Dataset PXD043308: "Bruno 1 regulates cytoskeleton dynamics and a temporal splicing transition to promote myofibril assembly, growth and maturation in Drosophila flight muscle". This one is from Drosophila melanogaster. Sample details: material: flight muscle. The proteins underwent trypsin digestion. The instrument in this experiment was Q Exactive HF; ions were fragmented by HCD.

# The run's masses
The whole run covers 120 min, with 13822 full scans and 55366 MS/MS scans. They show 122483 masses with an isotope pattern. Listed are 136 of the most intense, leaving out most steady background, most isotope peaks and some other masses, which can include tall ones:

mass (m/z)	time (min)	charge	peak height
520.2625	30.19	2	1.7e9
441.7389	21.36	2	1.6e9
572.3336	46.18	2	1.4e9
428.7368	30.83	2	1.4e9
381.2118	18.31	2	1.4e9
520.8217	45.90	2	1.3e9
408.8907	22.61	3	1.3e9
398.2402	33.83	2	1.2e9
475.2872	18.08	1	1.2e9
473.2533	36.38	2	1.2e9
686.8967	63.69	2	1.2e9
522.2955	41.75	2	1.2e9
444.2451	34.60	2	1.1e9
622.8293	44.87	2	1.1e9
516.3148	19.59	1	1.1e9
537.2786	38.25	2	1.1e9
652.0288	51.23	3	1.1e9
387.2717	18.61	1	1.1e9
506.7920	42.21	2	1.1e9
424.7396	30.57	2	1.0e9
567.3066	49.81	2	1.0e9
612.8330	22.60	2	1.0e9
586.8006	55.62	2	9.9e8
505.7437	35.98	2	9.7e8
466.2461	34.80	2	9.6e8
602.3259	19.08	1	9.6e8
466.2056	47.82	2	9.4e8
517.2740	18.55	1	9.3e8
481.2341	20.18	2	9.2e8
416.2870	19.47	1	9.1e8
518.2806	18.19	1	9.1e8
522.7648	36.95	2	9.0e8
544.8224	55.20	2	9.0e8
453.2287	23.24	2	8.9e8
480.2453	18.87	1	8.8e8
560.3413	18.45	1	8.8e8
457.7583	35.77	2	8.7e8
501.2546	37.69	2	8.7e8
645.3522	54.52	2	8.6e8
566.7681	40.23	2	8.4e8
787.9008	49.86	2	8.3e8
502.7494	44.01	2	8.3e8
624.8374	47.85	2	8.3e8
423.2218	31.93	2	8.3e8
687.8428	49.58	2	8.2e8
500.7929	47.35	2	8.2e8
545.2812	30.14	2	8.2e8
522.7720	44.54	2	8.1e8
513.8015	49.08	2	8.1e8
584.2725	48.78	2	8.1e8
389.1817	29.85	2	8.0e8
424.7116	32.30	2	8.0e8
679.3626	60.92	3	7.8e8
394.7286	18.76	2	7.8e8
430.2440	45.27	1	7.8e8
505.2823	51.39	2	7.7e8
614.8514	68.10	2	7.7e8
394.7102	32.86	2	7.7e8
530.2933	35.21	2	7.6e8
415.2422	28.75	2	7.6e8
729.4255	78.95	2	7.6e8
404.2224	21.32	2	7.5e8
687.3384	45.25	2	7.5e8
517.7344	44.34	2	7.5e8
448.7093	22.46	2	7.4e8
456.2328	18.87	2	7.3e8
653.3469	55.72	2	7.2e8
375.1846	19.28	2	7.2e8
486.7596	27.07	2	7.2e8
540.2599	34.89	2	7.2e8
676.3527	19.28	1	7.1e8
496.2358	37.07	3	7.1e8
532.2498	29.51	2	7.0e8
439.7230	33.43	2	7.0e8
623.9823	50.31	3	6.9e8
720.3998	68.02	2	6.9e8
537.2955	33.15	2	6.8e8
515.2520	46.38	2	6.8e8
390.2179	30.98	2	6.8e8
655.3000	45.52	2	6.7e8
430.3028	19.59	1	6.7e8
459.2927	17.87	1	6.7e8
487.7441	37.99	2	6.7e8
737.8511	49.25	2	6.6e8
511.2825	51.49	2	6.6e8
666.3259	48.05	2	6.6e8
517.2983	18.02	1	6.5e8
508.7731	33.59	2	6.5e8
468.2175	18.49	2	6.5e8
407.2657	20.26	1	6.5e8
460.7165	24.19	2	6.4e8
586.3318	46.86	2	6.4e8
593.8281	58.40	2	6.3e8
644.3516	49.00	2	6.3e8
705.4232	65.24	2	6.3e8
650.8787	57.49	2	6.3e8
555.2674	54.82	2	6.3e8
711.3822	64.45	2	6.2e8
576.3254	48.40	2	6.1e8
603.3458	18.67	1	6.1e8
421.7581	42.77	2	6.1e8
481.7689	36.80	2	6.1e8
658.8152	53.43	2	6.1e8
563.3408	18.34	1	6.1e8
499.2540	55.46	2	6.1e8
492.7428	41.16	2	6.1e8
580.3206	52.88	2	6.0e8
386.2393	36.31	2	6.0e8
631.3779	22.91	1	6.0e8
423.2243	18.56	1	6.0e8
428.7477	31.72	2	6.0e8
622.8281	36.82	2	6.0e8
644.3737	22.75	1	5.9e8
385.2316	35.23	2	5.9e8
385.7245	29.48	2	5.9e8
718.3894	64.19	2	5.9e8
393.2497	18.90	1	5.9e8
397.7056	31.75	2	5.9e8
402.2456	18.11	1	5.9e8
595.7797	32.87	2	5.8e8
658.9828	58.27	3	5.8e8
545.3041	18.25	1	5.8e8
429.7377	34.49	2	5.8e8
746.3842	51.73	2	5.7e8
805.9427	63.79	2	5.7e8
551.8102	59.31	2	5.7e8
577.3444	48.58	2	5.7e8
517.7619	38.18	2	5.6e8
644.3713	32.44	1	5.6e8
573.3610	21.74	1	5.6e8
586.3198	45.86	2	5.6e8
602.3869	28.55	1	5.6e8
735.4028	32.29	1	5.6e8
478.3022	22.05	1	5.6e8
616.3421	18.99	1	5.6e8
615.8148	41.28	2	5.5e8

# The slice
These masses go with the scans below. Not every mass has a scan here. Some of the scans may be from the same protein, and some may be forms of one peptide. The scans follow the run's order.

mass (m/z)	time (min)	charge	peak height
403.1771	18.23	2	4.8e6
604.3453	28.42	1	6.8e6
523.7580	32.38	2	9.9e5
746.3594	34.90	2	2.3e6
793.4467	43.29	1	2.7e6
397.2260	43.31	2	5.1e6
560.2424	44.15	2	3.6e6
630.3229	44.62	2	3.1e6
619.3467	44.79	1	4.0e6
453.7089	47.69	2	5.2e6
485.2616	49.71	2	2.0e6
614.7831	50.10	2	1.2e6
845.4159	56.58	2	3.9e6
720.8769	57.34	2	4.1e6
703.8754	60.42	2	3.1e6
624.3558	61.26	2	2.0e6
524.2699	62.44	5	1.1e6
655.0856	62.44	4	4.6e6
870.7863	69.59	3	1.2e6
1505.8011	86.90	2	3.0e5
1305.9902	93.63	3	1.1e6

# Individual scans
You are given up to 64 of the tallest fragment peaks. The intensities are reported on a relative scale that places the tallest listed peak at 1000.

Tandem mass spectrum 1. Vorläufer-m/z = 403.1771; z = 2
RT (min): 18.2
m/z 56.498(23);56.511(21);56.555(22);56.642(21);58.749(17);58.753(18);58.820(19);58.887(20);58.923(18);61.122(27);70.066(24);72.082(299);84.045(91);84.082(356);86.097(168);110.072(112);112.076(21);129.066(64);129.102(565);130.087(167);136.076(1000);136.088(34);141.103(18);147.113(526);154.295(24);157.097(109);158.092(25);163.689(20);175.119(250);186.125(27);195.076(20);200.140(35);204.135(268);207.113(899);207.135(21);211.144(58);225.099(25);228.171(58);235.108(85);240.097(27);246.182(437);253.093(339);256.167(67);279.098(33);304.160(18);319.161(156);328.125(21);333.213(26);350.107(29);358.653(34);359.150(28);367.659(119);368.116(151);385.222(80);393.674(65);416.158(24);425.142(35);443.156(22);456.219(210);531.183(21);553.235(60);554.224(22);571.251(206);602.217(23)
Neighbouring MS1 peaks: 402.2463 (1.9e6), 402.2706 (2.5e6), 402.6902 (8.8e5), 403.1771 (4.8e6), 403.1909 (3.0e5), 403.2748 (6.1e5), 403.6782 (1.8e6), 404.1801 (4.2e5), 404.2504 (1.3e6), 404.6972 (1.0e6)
First choice: AYDHDGK, firm, 99%
From: NADH dehydrogenase [ubiquinone] 1 alpha subcomplex assembly factor 3 (NdufAF3, Q9W1H9)
Assignments: 147.11 is y1 +K, 204.14 is y2 +G, 319.16 is y3 +D, 456.22 is y4 +H, 571.25 is y5 +D, 367.66 is y6²⁺ +Y, 235.11 is b2 +AY, 602.22 is b5 +DHD, 129.10 is y1-H2O, 130.09 is y1-NH3, 186.13 is y2-H2O, 553.24 is y5-H2O, 554.22 is y5-NH3, 358.65 is y6-H2O²⁺, 359.15 is y6-NH3²⁺, 207.11 is a2, 225.10 is internal DH-CO, 253.09 is internal DH, 279.10 is internal YD, 416.16 is internal YDH, 425.14 is internal DHDG, 531.18 is internal YDHD, 84.08 is immonium K-NH3, 110.07 is immonium H, 136.08 is immonium Y

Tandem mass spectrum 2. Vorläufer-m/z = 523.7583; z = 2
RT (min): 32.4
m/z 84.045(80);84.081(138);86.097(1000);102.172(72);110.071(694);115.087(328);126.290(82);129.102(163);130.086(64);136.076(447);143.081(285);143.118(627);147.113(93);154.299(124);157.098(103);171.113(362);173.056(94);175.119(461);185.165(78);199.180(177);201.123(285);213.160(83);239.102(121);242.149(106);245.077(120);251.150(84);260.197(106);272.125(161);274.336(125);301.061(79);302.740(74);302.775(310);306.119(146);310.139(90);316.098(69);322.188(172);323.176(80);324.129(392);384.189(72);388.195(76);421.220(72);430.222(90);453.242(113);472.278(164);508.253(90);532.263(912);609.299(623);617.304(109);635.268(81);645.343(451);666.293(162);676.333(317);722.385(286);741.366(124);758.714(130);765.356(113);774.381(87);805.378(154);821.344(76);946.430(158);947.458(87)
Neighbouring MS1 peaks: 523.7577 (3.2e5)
First choice: GEHLTGEFR at M+1, good, 85%
Assignments: 175.12 is y1 +R, 322.19 is y2 +F, 508.25 is y4 +GE, 609.30 is y5 +T, 722.39 is y6 +L, 430.22 is y7²⁺ +H, 324.13 is b3 +GEH, 421.22 is y7-H2O²⁺, 306.12 is b3-H2O, 84.05 is immonium E-H2O, 86.10 is immonium L/I, 110.07 is immonium H

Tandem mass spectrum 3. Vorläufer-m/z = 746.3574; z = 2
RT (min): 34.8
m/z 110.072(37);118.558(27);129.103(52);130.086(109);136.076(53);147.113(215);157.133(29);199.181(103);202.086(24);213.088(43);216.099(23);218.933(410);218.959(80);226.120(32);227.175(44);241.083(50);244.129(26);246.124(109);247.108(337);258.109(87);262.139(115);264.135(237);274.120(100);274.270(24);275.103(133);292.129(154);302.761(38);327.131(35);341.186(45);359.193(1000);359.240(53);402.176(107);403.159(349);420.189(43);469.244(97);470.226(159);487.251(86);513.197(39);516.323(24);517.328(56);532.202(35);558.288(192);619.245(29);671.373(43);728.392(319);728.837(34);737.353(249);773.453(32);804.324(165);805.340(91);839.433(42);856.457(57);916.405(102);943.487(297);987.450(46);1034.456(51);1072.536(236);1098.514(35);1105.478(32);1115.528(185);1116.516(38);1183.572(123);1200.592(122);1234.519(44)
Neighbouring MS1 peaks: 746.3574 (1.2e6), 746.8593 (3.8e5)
First choice: QYQESQGLAQPDK, firm, 99%
From: Elongation factor G, mitochondrial (mEFG1, Q9VM33)
Assignments: 147.11 is y1 +K, 262.14 is y2 +D, 359.19 is y3 +P, 487.25 is y4 +Q, 558.29 is y5 +A, 671.37 is y6 +L, 728.39 is y7 +G, 856.46 is y8 +Q, 943.49 is y9 +S, 1072.54 is y10 +E, 1200.59 is y11 +Q, 292.13 is b2 +QY, 420.19 is b3 +Q, 129.10 is y1-H2O, 130.09 is y1-NH3, 244.13 is y2-H2O, 341.19 is y3-H2O, 469.24 is y4-H2O, 470.23 is y4-NH3, 839.43 is y8-NH3, 1183.57 is y11-NH3, 274.12 is b2-H2O, 275.10 is b2-NH3, 402.18 is b3-H2O, 403.16 is b3-NH3, 532.20 is b4-NH3, 804.32 is b7-NH3, 987.45 is b9-H2O, 264.14 is a2, 737.35 is precursor-H2O²⁺, 213.09 is internal PD, 216.10 is internal SQ, 226.12 is internal QP, 258.11 is internal QE, 136.08 is immonium Y

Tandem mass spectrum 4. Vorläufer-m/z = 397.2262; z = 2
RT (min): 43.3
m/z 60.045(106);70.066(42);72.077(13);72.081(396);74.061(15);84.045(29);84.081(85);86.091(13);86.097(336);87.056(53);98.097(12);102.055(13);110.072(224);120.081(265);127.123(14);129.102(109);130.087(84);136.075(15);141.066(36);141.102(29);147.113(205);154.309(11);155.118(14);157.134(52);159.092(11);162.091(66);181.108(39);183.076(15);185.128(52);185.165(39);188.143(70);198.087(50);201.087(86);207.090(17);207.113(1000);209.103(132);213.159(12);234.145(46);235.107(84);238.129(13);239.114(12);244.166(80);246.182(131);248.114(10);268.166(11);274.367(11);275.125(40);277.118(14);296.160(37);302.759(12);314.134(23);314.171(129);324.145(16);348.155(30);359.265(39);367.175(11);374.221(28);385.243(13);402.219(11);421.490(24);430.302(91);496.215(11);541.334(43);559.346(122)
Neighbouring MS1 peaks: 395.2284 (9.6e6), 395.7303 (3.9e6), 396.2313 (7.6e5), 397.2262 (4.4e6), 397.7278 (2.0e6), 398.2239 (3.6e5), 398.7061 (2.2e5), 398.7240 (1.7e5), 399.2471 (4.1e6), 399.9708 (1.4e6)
First choice: SFEALVK, firm, 99%
From: Large ribosomal subunit protein bL20m (mRpL20, Q9VU36)
Assignments: 147.11 is y1 +K, 246.18 is y2 +V, 359.27 is y3 +L, 430.30 is y4 +A, 559.35 is y5 +E, 235.11 is b2 +SF, 129.10 is y1-H2O, 130.09 is y1-NH3, 541.33 is y5-H2O, 60.05 is a1, 207.11 is a2, 157.13 is internal AL-CO, 183.08 is internal EA-H2O, 185.13 is internal AL, 185.17 is internal LV-CO, 201.09 is internal EA, 213.16 is internal LV, 277.12 is internal FE, 296.16 is internal EAL-H2O, 314.17 is internal EAL, 348.16 is internal FEA, 72.08 is immonium V, 84.05 is immonium E-H2O, 84.08 is immonium K-NH3, 86.10 is immonium L/I, 102.06 is immonium E, 120.08 is immonium F

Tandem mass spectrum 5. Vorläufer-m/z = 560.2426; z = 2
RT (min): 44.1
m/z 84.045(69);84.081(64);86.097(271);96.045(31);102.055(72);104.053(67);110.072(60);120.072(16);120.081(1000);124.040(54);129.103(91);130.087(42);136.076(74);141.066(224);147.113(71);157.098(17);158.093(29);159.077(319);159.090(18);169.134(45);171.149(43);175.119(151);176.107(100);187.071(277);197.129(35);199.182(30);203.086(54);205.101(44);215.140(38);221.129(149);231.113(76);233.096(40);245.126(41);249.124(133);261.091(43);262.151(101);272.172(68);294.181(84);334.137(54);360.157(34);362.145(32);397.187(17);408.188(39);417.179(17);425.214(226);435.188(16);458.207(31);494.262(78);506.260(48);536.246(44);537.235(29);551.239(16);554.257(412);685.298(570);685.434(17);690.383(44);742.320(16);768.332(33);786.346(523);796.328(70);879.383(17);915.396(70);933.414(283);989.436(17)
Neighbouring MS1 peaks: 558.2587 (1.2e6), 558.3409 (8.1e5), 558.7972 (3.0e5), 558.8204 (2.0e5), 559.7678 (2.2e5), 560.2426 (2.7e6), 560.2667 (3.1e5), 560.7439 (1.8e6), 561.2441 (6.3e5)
First choice: GEFTMEYSR, firm, 99%
From: Elongation factor G, mitochondrial (mEFG1, Q9VM33)
Assignments: 175.12 is y1 +R, 262.15 is y2 +S, 425.21 is y3 +Y, 554.26 is y4 +E, 685.30 is y5 +M, 786.35 is y6 +T, 933.41 is y7 +F, 187.07 is b2 +GE, 334.14 is b3 +F, 435.19 is b4 +T, 158.09 is y1-NH3, 245.13 is y2-NH3, 408.19 is y3-NH3, 536.25 is y4-H2O, 537.24 is y4-NH3, 768.33 is y6-H2O, 915.40 is y7-H2O, 458.21 is y7-H2O²⁺, 417.18 is b4-H2O, 159.08 is a2, 551.24 is precursor-H2O²⁺, 205.10 is internal TM-CO, 221.13 is internal FT-CO, 231.11 is internal FT-H2O, 233.10 is internal TM, 249.12 is internal FT, 261.09 is internal ME, 84.05 is immonium E-H2O, 102.06 is immonium E, 104.05 is immonium M, 120.08 is immonium F, 136.08 is immonium Y

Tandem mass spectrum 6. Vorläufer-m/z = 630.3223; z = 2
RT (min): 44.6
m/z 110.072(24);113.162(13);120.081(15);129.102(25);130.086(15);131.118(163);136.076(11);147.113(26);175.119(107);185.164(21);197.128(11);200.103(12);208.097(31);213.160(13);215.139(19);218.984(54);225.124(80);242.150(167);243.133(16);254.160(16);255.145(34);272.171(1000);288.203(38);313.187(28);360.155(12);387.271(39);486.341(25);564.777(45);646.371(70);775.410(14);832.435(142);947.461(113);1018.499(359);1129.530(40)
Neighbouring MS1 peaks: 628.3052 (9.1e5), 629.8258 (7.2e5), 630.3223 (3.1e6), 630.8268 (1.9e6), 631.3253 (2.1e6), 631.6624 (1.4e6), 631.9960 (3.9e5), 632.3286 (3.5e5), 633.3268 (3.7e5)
First choice: LQADGEC[Carbamidomethyl]VVLR, firm, 99%
From: Protein boule (bol, Q24207)
Assignments: 175.12 is y1 +R, 288.20 is y2 +L, 387.27 is y3 +V, 486.34 is y4 +V, 646.37 is y5 +C[Carbamidomethyl], 775.41 is y6 +E, 832.44 is y7 +G, 947.46 is y8 +D, 1018.50 is y9 +A, 242.15 is b2 +LQ, 313.19 is b3 +A, 1129.53 is y10-NH3, 564.78 is y10-H2O²⁺, 225.12 is b2-NH3, 185.16 is internal VL-CO, 200.10 is internal QA, 213.16 is internal VL

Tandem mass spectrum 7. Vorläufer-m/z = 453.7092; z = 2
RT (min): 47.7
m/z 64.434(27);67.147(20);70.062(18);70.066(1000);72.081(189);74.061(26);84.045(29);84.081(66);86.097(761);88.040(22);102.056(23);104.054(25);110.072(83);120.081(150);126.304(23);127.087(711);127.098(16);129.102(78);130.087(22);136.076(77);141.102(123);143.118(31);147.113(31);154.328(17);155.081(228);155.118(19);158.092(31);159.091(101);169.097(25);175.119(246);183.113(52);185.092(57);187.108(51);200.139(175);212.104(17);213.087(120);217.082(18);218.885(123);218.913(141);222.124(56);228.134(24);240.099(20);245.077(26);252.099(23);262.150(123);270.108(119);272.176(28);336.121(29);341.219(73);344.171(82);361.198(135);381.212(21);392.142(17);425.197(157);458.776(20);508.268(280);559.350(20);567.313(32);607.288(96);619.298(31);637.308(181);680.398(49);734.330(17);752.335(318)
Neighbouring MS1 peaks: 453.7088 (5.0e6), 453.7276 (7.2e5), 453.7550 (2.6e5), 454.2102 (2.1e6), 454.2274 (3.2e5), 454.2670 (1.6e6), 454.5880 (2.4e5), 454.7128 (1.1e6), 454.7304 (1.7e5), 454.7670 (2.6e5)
First choice: GPDEFWR, firm, 99%
From: Large ribosomal subunit protein bL20m (mRpL20, Q9VU36)
Assignments: 175.12 is y1 +R, 361.20 is y2 +W, 508.27 is y3 +F, 637.31 is y4 +E, 752.34 is y5 +D, 425.20 is y6²⁺ +P, 155.08 is b2 +GP, 270.11 is b3 +D, 158.09 is y1-NH3, 344.17 is y2-NH3, 619.30 is y4-H2O, 734.33 is y5-H2O, 252.10 is b3-H2O, 127.09 is a2, 185.09 is internal PD-CO, 213.09 is internal PD, 217.08 is internal DE-CO, 245.08 is internal DE, 392.14 is internal DEF, 70.07 is immonium P, 84.05 is immonium E-H2O, 88.04 is immonium D, 102.06 is immonium E, 120.08 is immonium F, 159.09 is immonium W

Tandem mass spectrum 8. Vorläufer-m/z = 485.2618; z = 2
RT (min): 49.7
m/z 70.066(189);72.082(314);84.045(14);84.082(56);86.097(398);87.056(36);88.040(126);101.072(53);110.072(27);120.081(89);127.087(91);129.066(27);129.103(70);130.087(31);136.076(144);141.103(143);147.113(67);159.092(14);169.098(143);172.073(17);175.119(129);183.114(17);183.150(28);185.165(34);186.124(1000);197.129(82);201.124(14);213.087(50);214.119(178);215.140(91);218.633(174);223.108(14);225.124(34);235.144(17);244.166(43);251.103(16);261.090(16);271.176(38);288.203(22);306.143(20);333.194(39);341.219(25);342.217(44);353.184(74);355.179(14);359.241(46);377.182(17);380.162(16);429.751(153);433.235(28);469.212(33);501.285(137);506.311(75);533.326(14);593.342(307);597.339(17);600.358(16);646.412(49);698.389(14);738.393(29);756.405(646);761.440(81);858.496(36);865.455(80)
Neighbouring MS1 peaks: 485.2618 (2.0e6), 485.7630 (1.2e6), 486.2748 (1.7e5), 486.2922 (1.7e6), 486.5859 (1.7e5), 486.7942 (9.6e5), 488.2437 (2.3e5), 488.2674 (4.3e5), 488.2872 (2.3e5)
First choice: NVYSFAIR, firm, 99%
From: Large ribosomal subunit protein bL20m (mRpL20, Q9VU36)
Assignments: 175.12 is y1 +R, 288.20 is y2 +I, 359.24 is y3 +A, 506.31 is y4 +F, 593.34 is y5 +S, 756.41 is y6 +Y, 214.12 is b2 +NV, 377.18 is b3 +Y, 271.18 is y2-NH3, 342.22 is y3-NH3, 738.39 is y6-H2O, 87.06 is a1, 186.12 is a2, 223.11 is internal YS-CO, 251.10 is internal YS, 306.14 is internal SFA, 469.21 is internal YSFA, 72.08 is immonium V, 86.10 is immonium L/I, 120.08 is immonium F, 136.08 is immonium Y

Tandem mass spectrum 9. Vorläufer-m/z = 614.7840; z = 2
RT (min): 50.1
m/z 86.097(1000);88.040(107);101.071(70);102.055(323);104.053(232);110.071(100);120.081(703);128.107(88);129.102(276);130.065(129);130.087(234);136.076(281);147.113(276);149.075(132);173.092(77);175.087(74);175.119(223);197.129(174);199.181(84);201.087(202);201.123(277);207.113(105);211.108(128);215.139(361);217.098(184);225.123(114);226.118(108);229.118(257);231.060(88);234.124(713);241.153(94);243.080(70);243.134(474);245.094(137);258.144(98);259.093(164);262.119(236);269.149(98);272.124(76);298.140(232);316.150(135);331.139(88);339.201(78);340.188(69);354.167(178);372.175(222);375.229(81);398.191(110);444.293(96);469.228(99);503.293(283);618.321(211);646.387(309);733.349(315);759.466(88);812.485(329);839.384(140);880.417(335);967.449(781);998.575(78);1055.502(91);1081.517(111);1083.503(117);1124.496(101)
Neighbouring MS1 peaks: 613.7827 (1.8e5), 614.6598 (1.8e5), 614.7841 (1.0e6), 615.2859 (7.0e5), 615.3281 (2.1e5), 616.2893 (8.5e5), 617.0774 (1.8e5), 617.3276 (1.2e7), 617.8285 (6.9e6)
First choice: NFSFDDQSIR, firm, 99%
From: GH11283p (Nmda1, Q7JRM9)
Assignments: 175.12 is y1 +R, 503.29 is y4 +QSI, 618.32 is y5 +D, 733.35 is y6 +D, 880.42 is y7 +F, 967.45 is y8 +S, 262.12 is b2 +NF, 245.09 is b2-NH3, 331.14 is b3-H2O, 234.12 is a2, 86.10 is immonium L/I, 88.04 is immonium D, 101.07 is immonium Q, 120.08 is immonium F

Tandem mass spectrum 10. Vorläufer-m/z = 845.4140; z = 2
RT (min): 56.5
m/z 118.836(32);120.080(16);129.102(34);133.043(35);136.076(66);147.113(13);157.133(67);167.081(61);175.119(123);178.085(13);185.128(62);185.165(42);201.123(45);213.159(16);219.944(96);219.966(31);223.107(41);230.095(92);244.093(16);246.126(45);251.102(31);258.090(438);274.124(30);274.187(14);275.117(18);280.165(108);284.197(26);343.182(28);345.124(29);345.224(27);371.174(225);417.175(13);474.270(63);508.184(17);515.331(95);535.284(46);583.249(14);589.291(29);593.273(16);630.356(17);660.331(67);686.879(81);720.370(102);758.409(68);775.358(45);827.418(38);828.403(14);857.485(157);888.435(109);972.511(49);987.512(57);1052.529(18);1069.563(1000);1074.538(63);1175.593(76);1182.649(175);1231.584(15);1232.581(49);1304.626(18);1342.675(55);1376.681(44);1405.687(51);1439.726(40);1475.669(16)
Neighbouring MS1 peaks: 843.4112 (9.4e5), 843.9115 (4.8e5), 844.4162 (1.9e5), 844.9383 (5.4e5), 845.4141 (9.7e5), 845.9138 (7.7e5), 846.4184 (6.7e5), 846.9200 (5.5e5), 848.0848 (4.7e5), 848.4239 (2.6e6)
First choice: YSPC[Carbamidomethyl]LPDVQDQIVR, firm, 99%
From: Elongation factor G, mitochondrial (mEFG1, Q9VM33)
Assignments: 175.12 is y1 +R, 274.19 is y2 +V, 515.33 is y4 +QI, 630.36 is y5 +D, 758.41 is y6 +Q, 857.49 is y7 +V, 972.51 is y8 +D, 1069.56 is y9 +P, 535.28 is y9²⁺, 1182.65 is y10 +L, 1342.68 is y11 +C[Carbamidomethyl], 1439.73 is y12 +P, 720.37 is y12²⁺, 251.10 is b2 +YS, 508.18 is b4 +PC[Carbamidomethyl], 1052.53 is y9-NH3, 223.11 is a2, 185.17 is internal IV-CO, 213.16 is internal IV, 230.10 is internal PC[Carbamidomethyl]-CO, 244.09 is internal QD, 258.09 is internal PC[Carbamidomethyl], 345.12 is internal SPC[Carbamidomethyl], 371.17 is internal PC[Carbamidomethyl]L, 133.04 is immonium C(cam), 136.08 is immonium Y

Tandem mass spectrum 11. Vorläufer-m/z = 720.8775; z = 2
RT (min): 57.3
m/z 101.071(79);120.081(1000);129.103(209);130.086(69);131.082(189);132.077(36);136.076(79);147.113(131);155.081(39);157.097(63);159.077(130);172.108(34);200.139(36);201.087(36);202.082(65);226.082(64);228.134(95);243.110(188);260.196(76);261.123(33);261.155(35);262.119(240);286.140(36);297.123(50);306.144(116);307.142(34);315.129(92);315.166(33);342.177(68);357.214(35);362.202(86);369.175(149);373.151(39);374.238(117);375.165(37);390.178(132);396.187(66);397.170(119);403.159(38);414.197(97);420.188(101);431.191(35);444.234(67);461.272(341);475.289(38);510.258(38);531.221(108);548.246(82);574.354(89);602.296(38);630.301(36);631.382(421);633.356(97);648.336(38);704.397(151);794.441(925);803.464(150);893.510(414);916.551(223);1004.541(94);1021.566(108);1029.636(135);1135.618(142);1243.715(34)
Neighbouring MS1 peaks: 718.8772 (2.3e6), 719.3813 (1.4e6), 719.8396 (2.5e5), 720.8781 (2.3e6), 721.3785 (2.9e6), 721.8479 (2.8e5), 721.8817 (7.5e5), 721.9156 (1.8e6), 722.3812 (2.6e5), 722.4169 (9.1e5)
First choice: SAFNQVYGLSNLK, firm, 99%
From: Large ribosomal subunit protein bL20m (mRpL20, Q9VU36)
Assignments: 147.11 is y1 +K, 260.20 is y2 +L, 374.24 is y3 +N, 461.27 is y4 +S, 574.35 is y5 +L, 631.38 is y6 +G, 794.44 is y7 +Y, 893.51 is y8 +V, 1021.57 is y9 +Q, 1135.62 is y10 +N, 159.08 is b2 +SA, 306.14 is b3 +F, 420.19 is b4 +N, 548.25 is b5 +Q, 129.10 is y1-H2O, 130.09 is y1-NH3, 357.21 is y3-NH3, 1004.54 is y9-NH3, 403.16 is b4-NH3, 531.22 is b5-NH3, 131.08 is a2, 200.14 is internal QV-CO, 202.08 is internal SN, 228.13 is internal QV, 243.11 is internal NQ, 262.12 is internal FN, 315.17 is internal LSN, 342.18 is internal NQV, 390.18 is internal FNQ, 101.07 is immonium Q, 120.08 is immonium F, 136.08 is immonium Y

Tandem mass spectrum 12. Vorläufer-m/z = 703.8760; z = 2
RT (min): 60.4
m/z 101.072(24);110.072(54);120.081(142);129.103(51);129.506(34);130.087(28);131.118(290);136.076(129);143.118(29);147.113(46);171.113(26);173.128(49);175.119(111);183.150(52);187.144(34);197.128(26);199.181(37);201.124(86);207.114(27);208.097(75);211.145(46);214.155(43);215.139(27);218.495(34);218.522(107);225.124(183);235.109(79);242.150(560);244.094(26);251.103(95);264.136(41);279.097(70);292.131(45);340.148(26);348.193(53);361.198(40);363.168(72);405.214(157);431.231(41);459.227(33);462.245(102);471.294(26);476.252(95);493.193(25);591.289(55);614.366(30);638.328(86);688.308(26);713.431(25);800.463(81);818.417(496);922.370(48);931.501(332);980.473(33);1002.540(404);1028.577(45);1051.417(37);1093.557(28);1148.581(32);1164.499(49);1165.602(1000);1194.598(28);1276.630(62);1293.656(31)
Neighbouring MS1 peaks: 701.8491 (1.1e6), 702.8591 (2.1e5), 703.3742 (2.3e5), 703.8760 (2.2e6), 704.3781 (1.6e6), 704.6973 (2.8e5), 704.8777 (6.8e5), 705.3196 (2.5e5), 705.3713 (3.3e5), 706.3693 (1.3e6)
First choice: IQYAILNETWR, firm, 99%
From: L-gulonate 3-dehydrogenase (Had1, Q9VXI1)
Assignments: 175.12 is y1 +R, 361.20 is y2 +W, 462.25 is y3 +T, 591.29 is y4 +E, 818.42 is y6 +LN, 931.50 is y7 +I, 1002.54 is y8 +A, 1165.60 is y9 +Y, 1293.66 is y10 +Q, 242.15 is b2 +IQ, 405.21 is b3 +Y, 476.25 is b4 +A, 688.31 is y5-NH3, 1148.58 is y9-NH3, 1276.63 is y10-NH3, 638.33 is y10-H2O²⁺, 225.12 is b2-NH3, 459.23 is b4-NH3, 214.16 is a2, 207.11 is internal YA-CO, 235.11 is internal YA, 244.09 is internal NE, 264.14 is internal QY-CO, 292.13 is internal QY, 348.19 is internal YAI, 363.17 is internal QYA, 101.07 is immonium Q, 136.08 is immonium Y

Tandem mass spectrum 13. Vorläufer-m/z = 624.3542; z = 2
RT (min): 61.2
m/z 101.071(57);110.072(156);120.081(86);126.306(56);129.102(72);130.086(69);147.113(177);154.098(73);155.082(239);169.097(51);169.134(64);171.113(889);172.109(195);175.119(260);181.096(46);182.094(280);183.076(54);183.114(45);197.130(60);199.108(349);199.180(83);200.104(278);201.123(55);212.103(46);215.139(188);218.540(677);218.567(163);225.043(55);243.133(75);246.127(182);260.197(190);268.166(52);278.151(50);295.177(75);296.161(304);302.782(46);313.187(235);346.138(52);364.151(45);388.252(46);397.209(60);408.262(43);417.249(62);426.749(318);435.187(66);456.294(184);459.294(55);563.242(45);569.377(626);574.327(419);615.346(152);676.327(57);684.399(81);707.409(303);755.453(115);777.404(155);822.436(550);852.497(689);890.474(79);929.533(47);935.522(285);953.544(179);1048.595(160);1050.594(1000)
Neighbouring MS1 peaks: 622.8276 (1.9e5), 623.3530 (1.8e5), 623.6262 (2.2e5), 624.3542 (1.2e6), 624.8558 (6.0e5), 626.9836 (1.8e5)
First choice: QALIDTFAQLK, firm, 99%
From: GM04645p (Ugt302C1, Q9VGT3)
Assignments: 147.11 is y1 +K, 260.20 is y2 +L, 388.25 is y3 +Q, 459.29 is y4 +A, 707.41 is y6 +TF, 822.44 is y7 +D, 935.52 is y8 +I, 1048.60 is y9 +L, 200.10 is b2 +QA, 313.19 is b3 +L, 129.10 is y1-H2O, 130.09 is y1-NH3, 182.09 is b2-H2O, 183.08 is b2-NH3, 295.18 is b3-H2O, 296.16 is b3-NH3, 408.26 is b4-H2O, 101.07 is a1, 172.11 is a2, 615.35 is precursor-H2O²⁺, 346.14 is internal DTF-H2O, 364.15 is internal DTF, 435.19 is internal DTFA, 120.08 is immonium F

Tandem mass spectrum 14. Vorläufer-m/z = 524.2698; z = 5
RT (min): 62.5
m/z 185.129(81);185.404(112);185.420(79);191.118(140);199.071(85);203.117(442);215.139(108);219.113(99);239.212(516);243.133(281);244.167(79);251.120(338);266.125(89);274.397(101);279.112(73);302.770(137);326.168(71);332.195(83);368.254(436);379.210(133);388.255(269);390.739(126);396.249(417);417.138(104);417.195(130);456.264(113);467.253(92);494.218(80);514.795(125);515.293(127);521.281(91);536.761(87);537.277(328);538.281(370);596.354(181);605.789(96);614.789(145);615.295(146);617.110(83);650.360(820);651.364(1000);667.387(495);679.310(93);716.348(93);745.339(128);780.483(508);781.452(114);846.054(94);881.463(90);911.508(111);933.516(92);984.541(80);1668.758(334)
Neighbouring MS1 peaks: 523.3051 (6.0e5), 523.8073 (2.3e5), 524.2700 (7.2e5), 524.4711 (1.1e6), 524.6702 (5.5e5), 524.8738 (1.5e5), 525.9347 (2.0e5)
First choice: LQDGGHHIVDSSELAFMLAAHGAIK, good, 90%
From: Elongation factor G, mitochondrial (mEFG1, Q9VM33)
Assignments: 388.26 is y4, 596.35 is y6 +AH, 667.39 is y7 +A, 780.48 is y8 +L, 390.74 is y8²⁺, 911.51 is y9 +M, 456.26 is y9²⁺, 745.34 is b7, 536.76 is b10²⁺ +IVD, 650.36 is y7-NH3, 521.28 is y10-NH3²⁺, 614.79 is b12-H2O²⁺, 679.31 is b13-H2O²⁺, 266.13 is internal AHG, 332.20 is internal LAF, 379.21 is internal HGAI, 417.20 is internal SSEL, 615.30 is b12-H2O²⁺ isotope

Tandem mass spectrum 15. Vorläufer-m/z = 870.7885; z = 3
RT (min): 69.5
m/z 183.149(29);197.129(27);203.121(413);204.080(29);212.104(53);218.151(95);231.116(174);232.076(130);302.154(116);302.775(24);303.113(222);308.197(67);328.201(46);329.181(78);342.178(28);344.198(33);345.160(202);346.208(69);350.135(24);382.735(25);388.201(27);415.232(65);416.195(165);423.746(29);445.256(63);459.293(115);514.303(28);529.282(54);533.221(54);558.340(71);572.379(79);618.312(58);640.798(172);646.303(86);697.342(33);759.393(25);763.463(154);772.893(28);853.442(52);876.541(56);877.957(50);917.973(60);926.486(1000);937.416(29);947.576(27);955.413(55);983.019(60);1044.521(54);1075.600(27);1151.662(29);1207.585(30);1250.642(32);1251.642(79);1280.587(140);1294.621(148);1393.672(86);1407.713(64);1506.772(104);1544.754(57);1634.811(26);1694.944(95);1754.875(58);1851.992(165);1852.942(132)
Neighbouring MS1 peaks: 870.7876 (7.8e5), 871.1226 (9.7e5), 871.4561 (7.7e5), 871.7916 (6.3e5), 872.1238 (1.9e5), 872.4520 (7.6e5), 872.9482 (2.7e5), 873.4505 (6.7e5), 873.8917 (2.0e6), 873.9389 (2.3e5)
First choice: MVAC[Carbamidomethyl]ALIPPLHLSYNENDILQAK, firm, 99%
From: NADH dehydrogenase [ubiquinone] 1 alpha subcomplex assembly factor 3 (NdufAF3, Q9W1H9)
Assignments: 218.15 is y2 +AK, 346.21 is y3 +Q, 459.29 is y4 +L, 572.38 is y5 +I, 1044.52 is y9, 1207.59 is y10 +Y, 1294.62 is y11 +S, 1407.71 is y12 +L, 1544.75 is y13 +H, 772.89 is y13²⁺, 1754.88 is y15 +PL, 877.96 is y15²⁺, 1851.99 is y16 +P, 926.49 is y16²⁺, 983.02 is y17²⁺ +I, 231.12 is b2 +MV, 302.15 is b3 +A, 533.22 is b5 +C[Carbamidomethyl]A, 646.30 is b6 +L, 759.39 is b7 +I, 329.18 is y3-NH3, 917.97 is y16-NH3²⁺, 203.12 is a2, 618.31 is a6, 204.08 is internal AC[Carbamidomethyl]-CO, 232.08 is internal AC[Carbamidomethyl], 303.11 is internal AC[Carbamidomethyl]A, 308.20 is internal IPP, 345.16 is internal C[Carbamidomethyl]AL, 416.20 is internal AC[Carbamidomethyl]AL, 445.26 is internal PPLH, 558.34 is internal PPLHL

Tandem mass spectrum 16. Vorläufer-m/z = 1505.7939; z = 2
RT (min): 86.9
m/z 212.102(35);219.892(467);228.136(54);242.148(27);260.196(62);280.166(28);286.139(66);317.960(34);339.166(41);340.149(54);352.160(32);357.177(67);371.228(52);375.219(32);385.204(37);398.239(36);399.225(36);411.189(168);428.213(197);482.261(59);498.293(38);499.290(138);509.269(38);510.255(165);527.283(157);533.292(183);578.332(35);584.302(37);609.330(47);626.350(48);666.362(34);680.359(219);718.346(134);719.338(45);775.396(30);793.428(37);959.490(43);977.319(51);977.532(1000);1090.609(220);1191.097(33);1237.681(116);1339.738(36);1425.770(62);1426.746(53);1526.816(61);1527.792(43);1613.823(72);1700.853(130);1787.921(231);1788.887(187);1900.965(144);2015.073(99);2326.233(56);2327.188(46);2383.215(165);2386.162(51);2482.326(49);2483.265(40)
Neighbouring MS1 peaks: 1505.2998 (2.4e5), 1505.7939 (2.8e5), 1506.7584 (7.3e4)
First choice: QLDAVVGPNTILSSSTSTFLPSLFSADLK at M+2, good, 95%; alternatively QLDAVVGPN[Deamidated]TILSSSTSTFLPSLFSADLK at M+1, speculative, 5%
The 1 Da shift has two readings: isotope or deamidation.
From: L-gulonate 3-dehydrogenase (Had1, Q9VXI1)
Assignments (top candidate): 260.20 is y2 +LK, 375.22 is y3 +D, 533.29 is y5 +SA, 680.36 is y6 +F, 977.53 is y9 +PSL, 1090.61 is y10 +L, 1237.68 is y11 +F, 1425.77 is y13 +ST, 1526.82 is y14 +T, 1613.82 is y15 +S, 1700.85 is y16 +S, 1787.92 is y17 +S, 1900.97 is y18 +L, 2326.23 is y22, 2383.22 is y23 +G, 2482.33 is y24 +V, 242.15 is b2 +QL, 357.18 is b3 +D, 428.21 is b4 +A, 527.28 is b5 +V, 626.35 is b6 +V, 339.17 is b3-H2O, 340.15 is b3-NH3, 411.19 is b4-NH3, 509.27 is b5-H2O, 510.26 is b5-NH3, 609.33 is b6-NH3, 2015.07 is b20-NH3, 499.29 is a5, 212.10 is internal PN, 286.14 is internal DAV, 399.23 is internal LDAV

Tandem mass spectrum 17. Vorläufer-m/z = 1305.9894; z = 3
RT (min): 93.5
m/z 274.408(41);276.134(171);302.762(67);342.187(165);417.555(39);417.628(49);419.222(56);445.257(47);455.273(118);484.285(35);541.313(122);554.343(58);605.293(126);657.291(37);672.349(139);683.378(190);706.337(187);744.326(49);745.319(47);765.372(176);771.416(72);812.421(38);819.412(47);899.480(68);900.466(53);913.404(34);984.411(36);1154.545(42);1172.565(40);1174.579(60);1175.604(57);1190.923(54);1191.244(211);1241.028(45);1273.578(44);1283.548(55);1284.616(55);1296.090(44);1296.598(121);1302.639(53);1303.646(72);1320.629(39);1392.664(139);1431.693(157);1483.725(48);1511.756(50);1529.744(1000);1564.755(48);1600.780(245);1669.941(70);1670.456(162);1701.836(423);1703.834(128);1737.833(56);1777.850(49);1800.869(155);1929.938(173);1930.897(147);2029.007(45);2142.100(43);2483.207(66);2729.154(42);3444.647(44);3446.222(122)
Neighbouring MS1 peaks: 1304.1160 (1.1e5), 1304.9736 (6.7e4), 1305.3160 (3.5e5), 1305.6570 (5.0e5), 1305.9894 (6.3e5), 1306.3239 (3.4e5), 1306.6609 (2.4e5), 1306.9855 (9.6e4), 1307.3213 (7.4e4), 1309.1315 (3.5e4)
First choice: EVFQNGSWQILEPIMLVEVTAPEEFQGAVMGHLSK at M+2, good, 90%
From: Elongation factor G, mitochondrial (mEFG1, Q9VM33)
Assignments: 484.29 is y4, 541.31 is y5 +G, 672.35 is y6 +M, 771.42 is y7 +V, 899.48 is y9 +GA, 1303.65 is y12 +EFQ, 1529.74 is y14 +PE, 765.37 is y14²⁺, 1600.78 is y15 +A, 1701.84 is y16 +T, 1800.87 is y17 +V, 1929.94 is y18 +E, 2029.01 is y19 +V, 2142.10 is y20 +L, 1302.64 is b11, 1431.69 is b12 +E, 1511.76 is y14-H2O, 657.29 is b6-H2O, 744.33 is b7-H2O, 745.32 is b7-NH3, 1284.62 is b11-H2O, 276.13 is internal FQ, 342.19 is internal PIM, 683.38 is internal PIMLVE

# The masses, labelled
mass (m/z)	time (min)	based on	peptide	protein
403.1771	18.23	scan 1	AYDHDGK	NdufAF3
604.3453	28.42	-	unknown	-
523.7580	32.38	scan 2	GEHLTGEFR at M+1	-
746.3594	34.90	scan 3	QYQESQGLAQPDK	mEFG1
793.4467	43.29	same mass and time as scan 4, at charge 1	SFEALVK	mRpL20
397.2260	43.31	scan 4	SFEALVK	mRpL20
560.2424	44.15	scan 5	GEFTMEYSR	mEFG1
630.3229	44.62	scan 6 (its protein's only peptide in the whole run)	LQADGEC[Carbamidomethyl]VVLR	bol (rests on one peptide)
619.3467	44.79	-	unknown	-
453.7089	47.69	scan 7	GPDEFWR	mRpL20
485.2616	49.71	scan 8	NVYSFAIR	mRpL20
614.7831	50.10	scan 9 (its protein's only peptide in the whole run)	NFSFDDQSIR	Nmda1 (rests on one peptide)
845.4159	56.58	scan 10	YSPC[Carbamidomethyl]LPDVQDQIVR	mEFG1
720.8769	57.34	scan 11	SAFNQVYGLSNLK	mRpL20
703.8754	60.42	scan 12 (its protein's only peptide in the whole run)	IQYAILNETWR	Had1 (rests on one peptide)
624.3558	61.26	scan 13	QALIDTFAQLK	Ugt302C1
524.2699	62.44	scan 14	LQDGGHHIVDSSELAFMLAAHGAIK	mEFG1
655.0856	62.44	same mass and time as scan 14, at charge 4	LQDGGHHIVDSSELAFMLAAHGAIK	mEFG1
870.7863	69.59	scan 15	MVAC[Carbamidomethyl]ALIPPLHLSYNENDILQAK	NdufAF3
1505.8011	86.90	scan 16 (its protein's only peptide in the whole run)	QLDAVVGPNTILSSSTSTFLPSLFSADLK at M+2	Had1 (rests on one peptide)
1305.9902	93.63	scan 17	EVFQNGSWQILEPIMLVEVTAPEEFQGAVMGHLSK at M+2	mEFG1

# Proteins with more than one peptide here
- Scans 1 and 15: 2 peptides of NADH dehydrogenase [ubiquinone] 1 alpha subcomplex assembly factor 3 (NdufAF3, Q9W1H9). These scans cover residues 37-43 and 164-186 of its 196 residues.
- Scans 3, 5, 10, 14 and 17: 5 peptides of Elongation factor G, mitochondrial (mEFG1, Q9VM33). These scans cover residues 605-664 and 705-740 of its 745 residues.
- Scans 4, 7, 8 and 11: 4 peptides of Large ribosomal subunit protein bL20m (mRpL20, Q9VU36). These scans cover residues 14-20, 37-44, 112-118 and 136-148 of its 150 residues.
- Scans 12 and 16: 2 peptides of L-gulonate 3-dehydrogenase (Had1, Q9VXI1). These scans cover residues 107-135 and 197-207 of its 315 residues.